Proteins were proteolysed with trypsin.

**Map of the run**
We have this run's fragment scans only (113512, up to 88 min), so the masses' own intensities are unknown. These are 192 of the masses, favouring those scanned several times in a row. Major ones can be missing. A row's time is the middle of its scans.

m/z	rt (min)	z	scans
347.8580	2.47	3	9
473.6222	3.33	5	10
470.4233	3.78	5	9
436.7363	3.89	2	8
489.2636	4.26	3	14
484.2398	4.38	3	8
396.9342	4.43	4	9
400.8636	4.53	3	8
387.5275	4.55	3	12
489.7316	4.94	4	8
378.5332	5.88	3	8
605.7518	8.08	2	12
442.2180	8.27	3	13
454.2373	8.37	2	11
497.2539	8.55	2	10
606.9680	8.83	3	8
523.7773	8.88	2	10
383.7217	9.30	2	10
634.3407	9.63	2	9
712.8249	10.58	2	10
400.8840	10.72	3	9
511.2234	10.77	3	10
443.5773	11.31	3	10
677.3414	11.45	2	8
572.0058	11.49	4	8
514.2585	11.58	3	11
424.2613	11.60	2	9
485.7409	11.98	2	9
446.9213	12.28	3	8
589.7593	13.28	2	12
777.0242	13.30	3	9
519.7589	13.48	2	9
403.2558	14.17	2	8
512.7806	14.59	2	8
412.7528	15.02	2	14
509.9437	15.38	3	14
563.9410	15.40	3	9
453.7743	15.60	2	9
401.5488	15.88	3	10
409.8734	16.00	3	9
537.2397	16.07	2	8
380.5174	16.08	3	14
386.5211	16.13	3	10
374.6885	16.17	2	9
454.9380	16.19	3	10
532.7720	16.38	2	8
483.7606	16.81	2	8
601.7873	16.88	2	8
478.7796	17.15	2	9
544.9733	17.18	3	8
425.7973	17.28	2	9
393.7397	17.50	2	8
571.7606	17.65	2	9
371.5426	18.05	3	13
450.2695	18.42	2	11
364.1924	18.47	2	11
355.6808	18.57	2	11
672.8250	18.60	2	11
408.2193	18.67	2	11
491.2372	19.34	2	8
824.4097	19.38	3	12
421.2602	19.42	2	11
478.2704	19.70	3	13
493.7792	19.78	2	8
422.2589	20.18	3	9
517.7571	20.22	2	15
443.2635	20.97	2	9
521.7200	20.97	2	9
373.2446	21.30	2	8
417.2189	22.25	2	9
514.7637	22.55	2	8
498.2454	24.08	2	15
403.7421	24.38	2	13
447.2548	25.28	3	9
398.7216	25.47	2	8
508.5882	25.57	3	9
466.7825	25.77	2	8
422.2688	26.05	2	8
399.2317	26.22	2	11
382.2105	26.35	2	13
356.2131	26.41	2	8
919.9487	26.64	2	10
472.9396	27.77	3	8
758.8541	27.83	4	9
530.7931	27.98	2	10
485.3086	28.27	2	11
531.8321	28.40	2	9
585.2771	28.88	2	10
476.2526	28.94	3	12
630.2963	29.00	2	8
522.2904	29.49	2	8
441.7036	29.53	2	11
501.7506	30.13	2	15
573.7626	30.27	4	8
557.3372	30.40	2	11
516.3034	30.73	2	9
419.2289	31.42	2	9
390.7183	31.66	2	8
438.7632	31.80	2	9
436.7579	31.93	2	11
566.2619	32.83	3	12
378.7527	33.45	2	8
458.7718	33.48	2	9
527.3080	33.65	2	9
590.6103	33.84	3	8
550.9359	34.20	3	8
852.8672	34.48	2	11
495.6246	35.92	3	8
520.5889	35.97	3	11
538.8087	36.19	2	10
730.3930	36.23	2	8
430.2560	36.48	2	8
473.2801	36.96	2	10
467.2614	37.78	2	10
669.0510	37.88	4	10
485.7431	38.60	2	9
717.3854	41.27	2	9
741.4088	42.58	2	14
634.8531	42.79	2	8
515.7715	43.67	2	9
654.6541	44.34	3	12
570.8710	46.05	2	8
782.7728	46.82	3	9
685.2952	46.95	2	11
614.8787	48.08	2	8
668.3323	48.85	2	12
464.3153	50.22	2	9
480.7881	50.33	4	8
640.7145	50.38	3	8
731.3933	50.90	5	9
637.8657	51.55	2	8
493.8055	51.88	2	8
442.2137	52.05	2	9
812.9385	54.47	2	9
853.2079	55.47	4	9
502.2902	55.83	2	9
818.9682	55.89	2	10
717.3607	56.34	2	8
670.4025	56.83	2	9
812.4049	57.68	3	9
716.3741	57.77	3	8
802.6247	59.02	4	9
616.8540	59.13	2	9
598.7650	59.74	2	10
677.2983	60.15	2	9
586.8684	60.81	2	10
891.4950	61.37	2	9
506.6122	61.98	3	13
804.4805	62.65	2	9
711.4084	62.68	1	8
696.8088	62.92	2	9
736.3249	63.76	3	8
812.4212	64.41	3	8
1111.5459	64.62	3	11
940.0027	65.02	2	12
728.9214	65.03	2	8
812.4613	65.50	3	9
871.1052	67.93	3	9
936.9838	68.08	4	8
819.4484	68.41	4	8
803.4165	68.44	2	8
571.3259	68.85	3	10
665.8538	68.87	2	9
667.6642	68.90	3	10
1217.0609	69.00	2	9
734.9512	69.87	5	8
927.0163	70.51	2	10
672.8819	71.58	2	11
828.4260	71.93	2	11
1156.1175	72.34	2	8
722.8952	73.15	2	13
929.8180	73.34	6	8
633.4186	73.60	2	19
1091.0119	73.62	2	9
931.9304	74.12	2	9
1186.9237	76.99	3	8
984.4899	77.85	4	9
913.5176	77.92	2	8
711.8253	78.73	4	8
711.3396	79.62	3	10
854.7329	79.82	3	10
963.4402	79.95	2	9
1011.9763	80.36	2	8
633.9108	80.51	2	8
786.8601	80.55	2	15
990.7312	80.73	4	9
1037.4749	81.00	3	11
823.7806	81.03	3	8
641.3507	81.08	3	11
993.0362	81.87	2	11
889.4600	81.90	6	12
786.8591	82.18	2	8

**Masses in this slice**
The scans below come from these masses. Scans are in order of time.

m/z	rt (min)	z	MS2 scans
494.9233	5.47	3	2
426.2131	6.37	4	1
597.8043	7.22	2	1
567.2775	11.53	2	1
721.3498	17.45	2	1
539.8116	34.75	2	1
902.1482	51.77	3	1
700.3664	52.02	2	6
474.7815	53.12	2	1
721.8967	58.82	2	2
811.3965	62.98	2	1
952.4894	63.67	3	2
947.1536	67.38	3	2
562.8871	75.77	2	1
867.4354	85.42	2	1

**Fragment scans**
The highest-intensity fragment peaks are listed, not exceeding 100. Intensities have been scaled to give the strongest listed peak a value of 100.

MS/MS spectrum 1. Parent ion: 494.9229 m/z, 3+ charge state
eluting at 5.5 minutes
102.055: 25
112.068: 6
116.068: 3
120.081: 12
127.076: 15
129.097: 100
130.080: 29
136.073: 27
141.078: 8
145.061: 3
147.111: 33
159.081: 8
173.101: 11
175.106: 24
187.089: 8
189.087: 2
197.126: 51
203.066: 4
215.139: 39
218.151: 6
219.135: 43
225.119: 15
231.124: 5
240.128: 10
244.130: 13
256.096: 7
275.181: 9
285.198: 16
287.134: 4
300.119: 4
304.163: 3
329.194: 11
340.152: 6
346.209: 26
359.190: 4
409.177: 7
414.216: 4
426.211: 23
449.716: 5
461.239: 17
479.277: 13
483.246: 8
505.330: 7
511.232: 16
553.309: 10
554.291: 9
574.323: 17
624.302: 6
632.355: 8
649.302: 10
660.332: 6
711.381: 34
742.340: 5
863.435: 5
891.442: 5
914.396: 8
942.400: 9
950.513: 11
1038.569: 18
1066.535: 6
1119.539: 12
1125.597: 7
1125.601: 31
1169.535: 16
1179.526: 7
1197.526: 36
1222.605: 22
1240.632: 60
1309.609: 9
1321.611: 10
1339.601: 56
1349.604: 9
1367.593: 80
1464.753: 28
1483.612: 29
Peptide call: ELDSAQKHIDAGAK, probability 80% / ELDSAQKHLDAGAK, probability 20%
The I/L forms fit the peaks equally well.
Explained peaks for the first candidate: 102.055 [a1], 147.111 [y1], 215.139 [a2], 218.151 [y2], 231.124 [y5^2], 287.134 [internal SAQ], 340.152 [b3-H2O], 346.209 [y4], 414.216 [y12^3], 461.239 [y5], 554.291 [y11-H2O^2], 574.323 [y6], 624.302 [b12-H2O^2], 711.381 [y7], 891.442 [b8-H2O], 950.513 [y9-NH3], 1038.569 [y10], 1119.539 [b10-H2O], 1125.601 [y11], 1222.605 [y12-H2O], 1240.632 [y12]

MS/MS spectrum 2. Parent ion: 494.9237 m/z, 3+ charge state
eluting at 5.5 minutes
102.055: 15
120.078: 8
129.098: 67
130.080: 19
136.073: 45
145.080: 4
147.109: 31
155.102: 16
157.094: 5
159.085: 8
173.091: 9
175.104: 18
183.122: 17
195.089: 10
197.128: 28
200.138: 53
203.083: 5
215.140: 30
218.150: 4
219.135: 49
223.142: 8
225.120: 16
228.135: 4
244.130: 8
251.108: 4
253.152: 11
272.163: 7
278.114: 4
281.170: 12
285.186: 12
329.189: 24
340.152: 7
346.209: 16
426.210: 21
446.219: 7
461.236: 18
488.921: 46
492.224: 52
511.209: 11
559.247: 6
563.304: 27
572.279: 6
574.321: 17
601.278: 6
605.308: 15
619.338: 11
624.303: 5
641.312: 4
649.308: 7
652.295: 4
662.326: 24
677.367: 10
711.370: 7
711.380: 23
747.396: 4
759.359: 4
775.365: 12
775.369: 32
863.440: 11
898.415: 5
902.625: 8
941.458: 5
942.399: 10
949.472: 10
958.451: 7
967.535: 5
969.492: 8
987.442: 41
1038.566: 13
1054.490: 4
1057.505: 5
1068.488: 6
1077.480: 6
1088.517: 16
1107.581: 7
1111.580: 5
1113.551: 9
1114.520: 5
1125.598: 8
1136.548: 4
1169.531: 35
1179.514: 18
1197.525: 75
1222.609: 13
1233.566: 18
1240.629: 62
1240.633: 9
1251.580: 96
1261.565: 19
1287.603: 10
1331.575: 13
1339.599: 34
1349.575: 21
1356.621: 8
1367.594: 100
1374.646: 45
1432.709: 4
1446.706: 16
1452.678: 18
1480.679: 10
Peptide call: ELDSAQKHIDAGAK, probability 80% / ELDSAQKHLDAGAK, probability 20%
The I/L forms fit the peaks equally well.
Explained peaks for the first candidate: 102.055 [a1], 200.138 [y2-H2O], 215.140 [a2], 218.150 [y2], 340.152 [b3-H2O], 346.209 [y4], 446.219 [b8-H2O^2], 461.236 [y5], 488.921 [prec-H2O^3], 563.304 [y11^2], 574.321 [y6], 624.303 [b12-H2O^2], 677.367 [y13^2], 711.380 [y7], 967.535 [y9], 1038.566 [y10], 1125.598 [y11], 1222.609 [y12-H2O], 1240.629 [y12]

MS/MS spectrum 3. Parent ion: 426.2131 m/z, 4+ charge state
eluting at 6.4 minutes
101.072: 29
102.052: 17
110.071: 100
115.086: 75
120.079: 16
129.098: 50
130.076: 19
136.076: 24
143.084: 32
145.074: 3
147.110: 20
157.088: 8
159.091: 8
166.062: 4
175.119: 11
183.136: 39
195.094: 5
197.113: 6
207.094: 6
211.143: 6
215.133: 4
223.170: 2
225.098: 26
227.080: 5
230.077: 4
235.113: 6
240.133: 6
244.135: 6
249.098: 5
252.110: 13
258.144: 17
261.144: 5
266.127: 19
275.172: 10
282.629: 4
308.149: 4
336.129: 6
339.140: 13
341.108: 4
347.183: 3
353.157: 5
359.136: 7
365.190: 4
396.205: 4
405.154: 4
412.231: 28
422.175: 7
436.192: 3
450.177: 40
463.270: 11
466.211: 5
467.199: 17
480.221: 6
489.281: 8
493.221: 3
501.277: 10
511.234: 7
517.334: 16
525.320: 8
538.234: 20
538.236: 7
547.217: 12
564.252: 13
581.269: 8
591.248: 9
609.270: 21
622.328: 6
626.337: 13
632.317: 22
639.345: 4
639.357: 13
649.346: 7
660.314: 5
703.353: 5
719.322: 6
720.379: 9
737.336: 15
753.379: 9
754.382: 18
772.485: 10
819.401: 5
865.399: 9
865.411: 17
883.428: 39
Peptide call: AAQSHNPIEDNLHQK, probability 99%
Explained peaks: 101.072 [Imm-Q], 110.071 [Imm-H], 115.086 [a2], 143.084 [b2], 147.110 [y1], 258.144 [y2-NH3], 275.172 [y2], 339.140 [internal SHN], 353.157 [internal QSH], 365.190 [y9^3], 412.231 [y3], 436.192 [internal SHNP], 466.211 [b9-NH3^2], 467.199 [internal QSHN], 480.221 [internal DNLH], 525.320 [y4], 609.270 [b6], 622.328 [y5-NH3], 639.357 [y5], 754.382 [y6], 819.401 [b8], 865.411 [y7-H2O], 883.428 [y7]

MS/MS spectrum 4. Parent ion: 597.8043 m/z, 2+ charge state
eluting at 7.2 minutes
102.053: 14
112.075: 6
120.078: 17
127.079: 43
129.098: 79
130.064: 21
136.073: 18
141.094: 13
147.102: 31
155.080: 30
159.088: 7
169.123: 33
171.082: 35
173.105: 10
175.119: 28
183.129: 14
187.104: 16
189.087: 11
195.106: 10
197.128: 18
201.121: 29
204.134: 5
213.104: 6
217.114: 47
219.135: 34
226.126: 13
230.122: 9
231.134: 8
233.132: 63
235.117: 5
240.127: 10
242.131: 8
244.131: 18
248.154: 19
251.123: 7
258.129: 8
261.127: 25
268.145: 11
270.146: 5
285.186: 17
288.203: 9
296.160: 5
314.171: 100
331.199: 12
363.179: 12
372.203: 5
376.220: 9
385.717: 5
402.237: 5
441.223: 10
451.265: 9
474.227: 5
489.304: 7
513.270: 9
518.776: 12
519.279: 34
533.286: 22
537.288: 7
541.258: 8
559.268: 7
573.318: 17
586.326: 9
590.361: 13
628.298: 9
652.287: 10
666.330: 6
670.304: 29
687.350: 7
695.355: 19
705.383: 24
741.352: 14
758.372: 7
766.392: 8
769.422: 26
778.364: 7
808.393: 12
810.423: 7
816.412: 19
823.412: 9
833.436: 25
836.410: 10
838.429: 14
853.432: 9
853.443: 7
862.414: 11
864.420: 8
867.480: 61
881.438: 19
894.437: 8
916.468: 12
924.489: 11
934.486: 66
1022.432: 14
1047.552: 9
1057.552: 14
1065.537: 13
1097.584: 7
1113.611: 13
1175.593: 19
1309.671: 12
Peptide call: M[+15.9949]LTQDTLQTK, probability 99%
Explained peaks: 197.128 [b2-CH4SO], 231.134 [y2-NH3], 233.132 [a2], 261.127 [b2], 376.220 [y3], 489.304 [y4], 573.318 [y5-NH3], 705.383 [y6], 816.412 [y7-NH3], 833.436 [y7], 916.468 [y8-H2O], 934.486 [y8]

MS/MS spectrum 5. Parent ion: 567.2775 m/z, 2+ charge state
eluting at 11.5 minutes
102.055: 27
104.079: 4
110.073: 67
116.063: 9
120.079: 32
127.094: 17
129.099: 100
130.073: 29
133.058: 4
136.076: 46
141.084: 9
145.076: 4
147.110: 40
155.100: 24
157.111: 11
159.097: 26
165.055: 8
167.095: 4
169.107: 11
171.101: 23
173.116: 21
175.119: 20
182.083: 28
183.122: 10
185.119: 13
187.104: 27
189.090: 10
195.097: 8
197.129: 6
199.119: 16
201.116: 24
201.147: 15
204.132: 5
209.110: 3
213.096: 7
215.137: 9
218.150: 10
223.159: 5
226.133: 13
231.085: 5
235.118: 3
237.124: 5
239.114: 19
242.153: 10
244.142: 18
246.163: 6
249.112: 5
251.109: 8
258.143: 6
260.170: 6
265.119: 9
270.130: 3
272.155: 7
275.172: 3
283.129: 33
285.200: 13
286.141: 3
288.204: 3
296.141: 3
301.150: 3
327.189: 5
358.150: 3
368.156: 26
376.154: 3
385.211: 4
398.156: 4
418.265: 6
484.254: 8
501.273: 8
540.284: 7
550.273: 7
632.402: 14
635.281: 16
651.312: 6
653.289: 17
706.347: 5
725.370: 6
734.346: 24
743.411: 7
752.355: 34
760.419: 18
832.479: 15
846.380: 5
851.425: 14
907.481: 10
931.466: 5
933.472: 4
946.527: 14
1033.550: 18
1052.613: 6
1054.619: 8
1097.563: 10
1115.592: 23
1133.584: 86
Peptide call: THEPSTVVTY, probability 99%
Explained peaks: 102.055 [Imm-E], 110.073 [Imm-H], 136.076 [Imm-Y], 182.083 [y1], 239.114 [b2], 265.119 [y2-H2O], 283.129 [y2], 286.141 [internal PST], 368.156 [b3], 385.211 [internal PSTV], 635.281 [b6-H2O], 653.289 [b6], 734.346 [b7-H2O], 752.355 [b7], 851.425 [b8]

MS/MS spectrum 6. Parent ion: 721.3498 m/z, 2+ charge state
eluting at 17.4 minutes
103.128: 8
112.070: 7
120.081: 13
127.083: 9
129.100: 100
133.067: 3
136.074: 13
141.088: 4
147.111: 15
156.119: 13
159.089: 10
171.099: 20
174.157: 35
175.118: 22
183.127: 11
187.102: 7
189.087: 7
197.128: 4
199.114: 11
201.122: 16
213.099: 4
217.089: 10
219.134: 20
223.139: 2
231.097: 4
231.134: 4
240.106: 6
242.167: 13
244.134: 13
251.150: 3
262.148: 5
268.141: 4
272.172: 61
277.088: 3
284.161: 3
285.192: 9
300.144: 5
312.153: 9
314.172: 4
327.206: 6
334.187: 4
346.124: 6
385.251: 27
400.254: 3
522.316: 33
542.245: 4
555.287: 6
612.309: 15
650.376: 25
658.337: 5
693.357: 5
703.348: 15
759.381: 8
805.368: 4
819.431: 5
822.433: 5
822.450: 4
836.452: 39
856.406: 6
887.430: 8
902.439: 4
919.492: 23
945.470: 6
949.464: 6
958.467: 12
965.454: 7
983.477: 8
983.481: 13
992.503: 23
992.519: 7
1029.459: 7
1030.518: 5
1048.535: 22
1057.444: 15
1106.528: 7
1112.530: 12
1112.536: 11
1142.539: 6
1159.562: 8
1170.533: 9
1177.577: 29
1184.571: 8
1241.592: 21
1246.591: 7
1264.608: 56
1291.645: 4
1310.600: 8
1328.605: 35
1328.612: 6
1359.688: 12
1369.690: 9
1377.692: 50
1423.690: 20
Peptide call: ISEEM[+15.9949]WQHLPR, probability 99%
Explained peaks: 175.118 [y1], 201.122 [b2], 272.172 [y2], 312.153 [b3-H2O], 346.124 [internal SEE], 385.251 [y3], 522.316 [y4], 542.245 [b5-CH4SO], 650.376 [y5], 819.431 [y6-NH3], 836.452 [y6], 919.492 [y7-CH4SO], 983.481 [y7], 1048.535 [y8-CH4SO], 1057.444 [b8], 1106.528 [b9-CH4SO], 1112.530 [y8], 1170.533 [b9], 1177.577 [y9-CH4SO], 1241.592 [y9], 1264.608 [y10-CH4SO], 1310.600 [y10-H2O], 1328.605 [y10]

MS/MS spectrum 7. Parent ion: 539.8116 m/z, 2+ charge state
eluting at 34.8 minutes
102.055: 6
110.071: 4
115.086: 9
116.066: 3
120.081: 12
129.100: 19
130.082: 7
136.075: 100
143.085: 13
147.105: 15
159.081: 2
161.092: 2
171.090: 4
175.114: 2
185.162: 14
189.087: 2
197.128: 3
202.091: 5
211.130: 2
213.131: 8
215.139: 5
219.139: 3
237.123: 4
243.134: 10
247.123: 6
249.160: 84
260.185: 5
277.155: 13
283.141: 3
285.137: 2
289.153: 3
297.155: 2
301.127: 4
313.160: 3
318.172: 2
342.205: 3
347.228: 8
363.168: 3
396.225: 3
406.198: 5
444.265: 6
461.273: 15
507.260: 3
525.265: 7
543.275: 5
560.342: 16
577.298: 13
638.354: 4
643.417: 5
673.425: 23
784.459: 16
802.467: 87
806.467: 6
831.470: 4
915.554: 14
Peptide call: YIELVNSIK, probability 99%
Explained peaks: 102.055 [Imm-E], 136.075 [Imm-Y], 215.139 [internal IE-CO], 243.134 [internal IE], 249.160 [a2], 277.155 [b2], 342.205 [internal ELV], 347.228 [y3], 406.198 [b3], 461.273 [y4], 560.342 [y5], 673.425 [y6], 784.459 [y7-H2O], 802.467 [y7], 915.554 [y8]

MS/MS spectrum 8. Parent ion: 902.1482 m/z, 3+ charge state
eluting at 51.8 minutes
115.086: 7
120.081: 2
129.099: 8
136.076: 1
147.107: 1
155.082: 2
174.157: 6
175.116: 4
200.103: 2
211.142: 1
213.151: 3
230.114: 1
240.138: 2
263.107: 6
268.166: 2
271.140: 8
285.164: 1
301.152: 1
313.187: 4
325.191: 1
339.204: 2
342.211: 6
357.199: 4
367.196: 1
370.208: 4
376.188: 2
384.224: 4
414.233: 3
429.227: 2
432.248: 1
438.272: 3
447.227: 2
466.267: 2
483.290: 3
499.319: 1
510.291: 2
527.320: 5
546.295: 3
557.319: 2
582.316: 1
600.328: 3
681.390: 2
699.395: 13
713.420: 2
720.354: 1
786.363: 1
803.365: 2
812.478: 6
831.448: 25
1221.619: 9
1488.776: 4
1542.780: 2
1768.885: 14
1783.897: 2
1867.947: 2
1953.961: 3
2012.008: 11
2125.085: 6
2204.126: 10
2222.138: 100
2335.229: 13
Peptide call: VGNVLPLGSVPEGTIISNVEERPGDR, probability 90%
Explained peaks: 155.082 [internal PG], 175.116 [y1], 211.142 [internal LP], 268.166 [internal PLG], 271.140 [b3], 301.152 [internal SNV], 342.211 [a4], 370.208 [b4], 384.224 [internal GNVL], 414.233 [internal ISNV], 466.267 [b5-NH3], 483.290 [b5], 582.316 [y5-H2O], 600.328 [y5], 1542.780 [y14], 1768.885 [y16], 1867.947 [y17], 2012.008 [y19], 2125.085 [y20], 2204.126 [y21-H2O], 2222.138 [y21], 2335.229 [y22]

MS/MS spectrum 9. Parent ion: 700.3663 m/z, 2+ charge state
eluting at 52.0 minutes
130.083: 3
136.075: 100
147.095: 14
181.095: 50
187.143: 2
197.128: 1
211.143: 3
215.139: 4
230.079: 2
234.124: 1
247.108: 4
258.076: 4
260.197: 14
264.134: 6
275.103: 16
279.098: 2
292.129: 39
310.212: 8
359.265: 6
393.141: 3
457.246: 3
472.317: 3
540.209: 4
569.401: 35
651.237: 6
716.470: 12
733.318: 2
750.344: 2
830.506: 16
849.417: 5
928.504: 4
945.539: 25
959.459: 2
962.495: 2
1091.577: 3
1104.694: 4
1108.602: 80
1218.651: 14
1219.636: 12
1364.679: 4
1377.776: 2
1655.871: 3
Peptide call: YQYDNFPLVLK, probability 99%
Explained peaks: 136.075 [Imm-Y], 211.143 [internal PL], 230.079 [internal DN], 260.197 [y2], 264.134 [a2], 275.103 [b2-NH3], 279.098 [internal YD], 292.129 [b2], 310.212 [internal PLV], 359.265 [y3], 393.141 [internal YDN], 540.209 [internal YDNF], 569.401 [y5], 716.470 [y6], 830.506 [y7], 945.539 [y8], 1091.577 [y9-NH3], 1108.602 [y9], 1218.651 [y10-H2O], 1219.636 [y10-NH3]

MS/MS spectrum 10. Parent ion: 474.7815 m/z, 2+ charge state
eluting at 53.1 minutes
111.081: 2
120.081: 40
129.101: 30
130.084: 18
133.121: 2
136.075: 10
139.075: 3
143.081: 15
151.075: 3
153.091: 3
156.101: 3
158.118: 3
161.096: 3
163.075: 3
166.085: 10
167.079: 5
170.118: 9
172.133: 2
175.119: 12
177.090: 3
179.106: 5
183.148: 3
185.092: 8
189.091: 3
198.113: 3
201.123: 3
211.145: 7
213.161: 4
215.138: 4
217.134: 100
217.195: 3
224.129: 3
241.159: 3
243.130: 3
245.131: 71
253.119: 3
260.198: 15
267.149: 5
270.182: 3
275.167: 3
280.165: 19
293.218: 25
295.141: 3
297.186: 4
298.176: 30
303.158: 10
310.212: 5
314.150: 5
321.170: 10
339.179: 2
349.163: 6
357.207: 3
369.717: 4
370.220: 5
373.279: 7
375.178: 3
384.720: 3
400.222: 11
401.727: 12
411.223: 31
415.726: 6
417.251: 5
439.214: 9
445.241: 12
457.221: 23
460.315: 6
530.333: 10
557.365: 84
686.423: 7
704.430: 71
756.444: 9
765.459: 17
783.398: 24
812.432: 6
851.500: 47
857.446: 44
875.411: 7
Peptide call: PFFPSLLK, probability 99%
Explained peaks: 120.081 [Imm-F], 129.101 [y1-H2O], 130.084 [y1-NH3], 167.079 [internal PS-H2O], 185.092 [internal PS], 201.123 [internal SL], 217.134 [a2], 245.131 [b2], 260.198 [y2], 267.149 [internal FF-CO], 270.182 [y5-H2O^2], 280.165 [internal PSL-H2O], 295.141 [internal FF], 298.176 [internal PSL], 373.279 [y3], 417.251 [y7-H2O^2], 445.241 [internal FPSL], 460.315 [y4], 557.365 [y5], 686.423 [y6-H2O], 704.430 [y6], 851.500 [y7]

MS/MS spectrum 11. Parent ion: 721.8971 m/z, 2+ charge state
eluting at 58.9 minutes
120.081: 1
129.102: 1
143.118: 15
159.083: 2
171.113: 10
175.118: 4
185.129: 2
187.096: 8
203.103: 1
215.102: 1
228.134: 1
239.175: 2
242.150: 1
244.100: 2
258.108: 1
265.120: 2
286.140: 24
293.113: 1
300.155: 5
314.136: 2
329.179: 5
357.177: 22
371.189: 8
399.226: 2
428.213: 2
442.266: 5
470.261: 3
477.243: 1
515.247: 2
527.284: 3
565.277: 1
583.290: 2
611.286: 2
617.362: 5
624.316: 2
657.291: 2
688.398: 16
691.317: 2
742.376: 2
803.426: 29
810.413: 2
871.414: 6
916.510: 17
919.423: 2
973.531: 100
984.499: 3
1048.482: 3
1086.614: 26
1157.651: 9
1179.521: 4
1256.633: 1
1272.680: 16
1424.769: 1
Peptide call: AVDALGLDASELLR, probability 99%
Explained peaks: 143.118 [a2], 171.113 [b2], 175.118 [y1], 185.129 [internal AL], 215.102 [internal VD], 242.150 [internal ALG], 286.140 [b3], 300.155 [internal DAL], 329.179 [a4], 357.177 [b4], 399.226 [internal VDAL], 442.266 [a5], 470.261 [b5], 527.284 [b6], 617.362 [y5], 688.398 [y6], 803.426 [y7], 916.510 [y8], 973.531 [y9], 1086.614 [y10], 1157.651 [y11], 1272.680 [y12]

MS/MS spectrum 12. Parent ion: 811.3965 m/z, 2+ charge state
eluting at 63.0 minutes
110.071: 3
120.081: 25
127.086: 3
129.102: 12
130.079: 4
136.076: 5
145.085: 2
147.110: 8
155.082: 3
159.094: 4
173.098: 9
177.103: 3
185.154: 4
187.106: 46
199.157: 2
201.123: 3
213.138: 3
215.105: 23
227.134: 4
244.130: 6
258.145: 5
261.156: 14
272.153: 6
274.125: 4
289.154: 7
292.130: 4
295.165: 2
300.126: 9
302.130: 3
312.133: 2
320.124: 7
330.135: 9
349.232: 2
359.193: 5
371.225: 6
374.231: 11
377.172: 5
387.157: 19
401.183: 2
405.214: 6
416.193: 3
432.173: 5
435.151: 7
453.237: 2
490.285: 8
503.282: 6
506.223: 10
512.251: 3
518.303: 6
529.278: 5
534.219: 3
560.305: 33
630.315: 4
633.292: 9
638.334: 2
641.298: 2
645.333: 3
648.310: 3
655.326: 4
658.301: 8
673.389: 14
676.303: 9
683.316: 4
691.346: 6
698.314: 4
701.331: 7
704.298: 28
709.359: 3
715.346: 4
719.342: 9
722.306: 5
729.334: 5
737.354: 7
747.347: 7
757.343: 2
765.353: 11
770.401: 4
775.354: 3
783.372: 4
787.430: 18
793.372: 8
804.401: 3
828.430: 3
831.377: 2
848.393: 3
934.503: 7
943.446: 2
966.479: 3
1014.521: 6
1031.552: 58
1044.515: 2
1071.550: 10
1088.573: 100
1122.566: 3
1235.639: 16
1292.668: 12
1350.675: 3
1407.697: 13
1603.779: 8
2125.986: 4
Peptide call: DVDGFGPFNIGELNK, probability 99%
Explained peaks: 120.081 [Imm-F], 127.086 [internal GP-CO], 129.102 [y1-H2O], 147.110 [y1], 155.082 [internal GP], 187.106 [a2], 215.105 [b2], 244.130 [y2-NH3], 261.156 [y2], 302.130 [a3], 320.124 [internal DGF], 330.135 [b3], 387.157 [b4], 416.193 [internal GPFN], 503.282 [y4], 506.223 [a5], 529.278 [internal PFNIG], 534.219 [b5], 560.305 [y5], 673.389 [y6], 770.401 [y7-NH3], 787.430 [y7], 934.503 [y8], 1014.521 [y9-NH3], 1031.552 [y9], 1071.550 [y10-NH3], 1088.573 [y10], 1235.639 [y11], 1292.668 [y12], 1407.697 [y13]

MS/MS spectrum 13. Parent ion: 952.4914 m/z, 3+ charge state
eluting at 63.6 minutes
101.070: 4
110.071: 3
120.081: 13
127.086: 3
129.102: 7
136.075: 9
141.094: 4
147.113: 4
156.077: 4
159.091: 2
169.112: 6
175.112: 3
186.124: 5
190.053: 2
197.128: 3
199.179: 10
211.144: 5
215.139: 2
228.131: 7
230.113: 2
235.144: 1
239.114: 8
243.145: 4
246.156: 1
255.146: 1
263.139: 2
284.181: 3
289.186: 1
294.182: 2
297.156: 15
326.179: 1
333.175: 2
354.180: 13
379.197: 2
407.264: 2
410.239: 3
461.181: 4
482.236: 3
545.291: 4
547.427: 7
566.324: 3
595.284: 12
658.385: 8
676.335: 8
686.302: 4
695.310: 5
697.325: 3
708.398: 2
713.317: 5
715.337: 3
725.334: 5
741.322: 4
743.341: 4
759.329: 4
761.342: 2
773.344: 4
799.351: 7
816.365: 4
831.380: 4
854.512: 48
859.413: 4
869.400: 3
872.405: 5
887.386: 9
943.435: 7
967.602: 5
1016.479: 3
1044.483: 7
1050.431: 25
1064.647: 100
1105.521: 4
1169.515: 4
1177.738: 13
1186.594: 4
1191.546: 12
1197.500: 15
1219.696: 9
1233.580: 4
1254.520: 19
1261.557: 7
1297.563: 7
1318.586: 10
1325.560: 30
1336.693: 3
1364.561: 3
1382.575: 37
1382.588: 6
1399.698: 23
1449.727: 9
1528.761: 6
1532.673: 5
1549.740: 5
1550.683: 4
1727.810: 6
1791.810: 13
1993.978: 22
Peptide call: [+42.0106]-M[+15.9949]DRPQSNYFGAGPAQLPLPVLQQAAK, probability 99%
Explained peaks: 101.070 [Imm-Q], 120.081 [Imm-F], 129.102 [y1-H2O], 136.075 [Imm-Y], 147.113 [y1], 190.053 [b1], 197.128 [internal PV], 211.144 [internal LP], 289.186 [y3], 297.156 [internal PAQ], 407.264 [internal PLPV], 410.239 [internal PAQL], 461.181 [b3], 658.385 [y6], 854.512 [y8], 967.602 [y9], 1050.431 [b8], 1064.647 [y10], 1177.738 [y11], 1197.500 [b9], 1254.520 [b10], 1261.557 [b11-CH4SO], 1297.563 [a11], 1318.586 [b12-CH4SO], 1325.560 [b11], 1364.561 [b12-H2O], 1382.575 [b12], 1532.673 [b14-H2O], 1550.683 [b14], 1727.810 [b16-CH4SO], 1791.810 [b16]

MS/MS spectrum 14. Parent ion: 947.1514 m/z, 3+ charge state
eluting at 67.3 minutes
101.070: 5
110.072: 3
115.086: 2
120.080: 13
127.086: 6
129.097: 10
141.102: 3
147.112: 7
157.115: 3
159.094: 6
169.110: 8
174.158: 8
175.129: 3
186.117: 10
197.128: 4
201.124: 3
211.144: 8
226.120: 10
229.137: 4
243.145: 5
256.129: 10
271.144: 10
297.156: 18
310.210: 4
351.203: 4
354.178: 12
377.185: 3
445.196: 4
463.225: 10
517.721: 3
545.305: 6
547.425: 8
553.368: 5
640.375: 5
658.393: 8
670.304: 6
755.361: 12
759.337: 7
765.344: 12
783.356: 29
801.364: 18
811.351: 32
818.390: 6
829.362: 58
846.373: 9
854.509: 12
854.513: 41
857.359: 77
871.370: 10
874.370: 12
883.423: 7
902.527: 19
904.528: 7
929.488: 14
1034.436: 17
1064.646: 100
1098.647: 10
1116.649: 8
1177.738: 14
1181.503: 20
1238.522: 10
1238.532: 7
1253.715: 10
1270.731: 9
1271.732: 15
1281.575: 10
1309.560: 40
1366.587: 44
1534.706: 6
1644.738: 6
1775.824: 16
Against scan 13, the neutral mass is about 16.02 Da lighter. Recurring here: that scan's y1, y6, y8, y10 and y11. Moved by the same mass: scan 13's b9 to 1181.503, b10 to 1238.522, b11 to 1309.560, b16 to 1775.824.
Peptide call: [+42.0106]-MDRPQSNYFGAGPAQLPLPVLQQAAK, probability 90%
Explained peaks: 101.070 [Imm-Q], 120.080 [Imm-F], 147.112 [y1], 201.124 [y2-NH3], 226.120 [internal AGP], 297.156 [internal PAQ], 310.210 [internal LPV], 354.178 [internal GPAQ], 517.721 [b8^2], 545.305 [y5], 658.393 [y6], 670.304 [b5], 759.337 [b14-NH3^2], 854.509 [y8], 871.370 [b7], 1034.436 [b8], 1064.646 [y10], 1177.738 [y11], 1181.503 [b9], 1238.522 [b10], 1281.575 [a11], 1309.560 [b11], 1366.587 [b12], 1644.738 [b15-H2O], 1775.824 [b16]

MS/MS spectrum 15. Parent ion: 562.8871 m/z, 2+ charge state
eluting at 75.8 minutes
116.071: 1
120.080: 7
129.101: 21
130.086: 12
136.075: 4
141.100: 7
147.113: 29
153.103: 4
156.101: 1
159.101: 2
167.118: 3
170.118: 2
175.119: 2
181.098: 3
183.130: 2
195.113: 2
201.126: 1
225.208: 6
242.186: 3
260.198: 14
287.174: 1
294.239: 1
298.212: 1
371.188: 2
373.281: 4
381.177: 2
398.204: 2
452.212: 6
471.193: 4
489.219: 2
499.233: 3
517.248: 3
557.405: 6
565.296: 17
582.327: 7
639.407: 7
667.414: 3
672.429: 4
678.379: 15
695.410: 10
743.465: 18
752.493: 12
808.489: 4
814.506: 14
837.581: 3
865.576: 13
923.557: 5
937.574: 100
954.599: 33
Peptide call: unassigned

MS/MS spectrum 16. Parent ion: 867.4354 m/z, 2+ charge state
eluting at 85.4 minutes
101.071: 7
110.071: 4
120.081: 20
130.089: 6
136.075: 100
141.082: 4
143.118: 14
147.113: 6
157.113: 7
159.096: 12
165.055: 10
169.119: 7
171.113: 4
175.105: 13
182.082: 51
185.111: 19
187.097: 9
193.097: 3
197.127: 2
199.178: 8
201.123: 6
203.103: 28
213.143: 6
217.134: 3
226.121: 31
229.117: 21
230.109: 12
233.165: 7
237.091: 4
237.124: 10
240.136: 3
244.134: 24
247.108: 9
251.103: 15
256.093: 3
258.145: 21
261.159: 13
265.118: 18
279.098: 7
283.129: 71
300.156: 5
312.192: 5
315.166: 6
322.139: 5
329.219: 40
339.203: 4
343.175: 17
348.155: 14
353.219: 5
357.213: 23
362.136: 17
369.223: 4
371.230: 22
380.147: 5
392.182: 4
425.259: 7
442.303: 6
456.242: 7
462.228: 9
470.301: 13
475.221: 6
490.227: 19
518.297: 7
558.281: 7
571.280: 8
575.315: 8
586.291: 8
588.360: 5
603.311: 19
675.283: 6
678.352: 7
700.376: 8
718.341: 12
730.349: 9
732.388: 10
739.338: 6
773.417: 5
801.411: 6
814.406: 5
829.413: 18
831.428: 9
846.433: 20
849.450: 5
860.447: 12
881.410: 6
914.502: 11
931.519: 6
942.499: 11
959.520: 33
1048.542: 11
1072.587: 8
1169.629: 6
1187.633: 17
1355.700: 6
Peptide call: VSGILFDNIIDYTTY, probability 99%
Explained peaks: 120.081 [Imm-F], 136.075 [Imm-Y], 182.082 [y1], 226.121 [b3-H2O], 240.136 [internal SGI-H2O], 258.145 [internal SGI], 265.118 [y2-H2O], 283.129 [y2], 329.219 [a4], 339.203 [b4-H2O], 357.213 [b4], 362.136 [internal DYT-H2O], 371.230 [internal SGIL], 380.147 [internal DYT], 392.182 [internal IDY], 442.303 [a5], 456.242 [internal DNII], 470.301 [b5], 490.227 [internal LFDN], 732.388 [b7], 829.413 [b8-NH3], 846.433 [b8], 931.519 [a9], 942.499 [b9-NH3], 959.520 [b9], 1072.587 [b10], 1169.629 [b11-H2O], 1187.633 [b11]

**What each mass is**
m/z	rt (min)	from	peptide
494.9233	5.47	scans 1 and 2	ELDSAQKHIDAGAK (I or L uncertain)
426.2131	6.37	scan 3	AAQSHNPIEDNLHQK
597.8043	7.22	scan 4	M[+15.9949]LTQDTLQTK
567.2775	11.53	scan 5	THEPSTVVTY
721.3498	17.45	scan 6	ISEEM[+15.9949]WQHLPR
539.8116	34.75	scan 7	YIELVNSIK
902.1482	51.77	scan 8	VGNVLPLGSVPEGTIISNVEERPGDR
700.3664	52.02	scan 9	YQYDNFPLVLK
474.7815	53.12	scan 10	PFFPSLLK
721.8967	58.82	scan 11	AVDALGLDASELLR
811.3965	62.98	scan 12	DVDGFGPFNIGELNK
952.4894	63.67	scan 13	[+42.0106]-M[+15.9949]DRPQSNYFGAGPAQLPLPVLQQAAK
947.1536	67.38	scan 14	[+42.0106]-MDRPQSNYFGAGPAQLPLPVLQQAAK
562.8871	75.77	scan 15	unknown
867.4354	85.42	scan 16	VSGILFDNIIDYTTY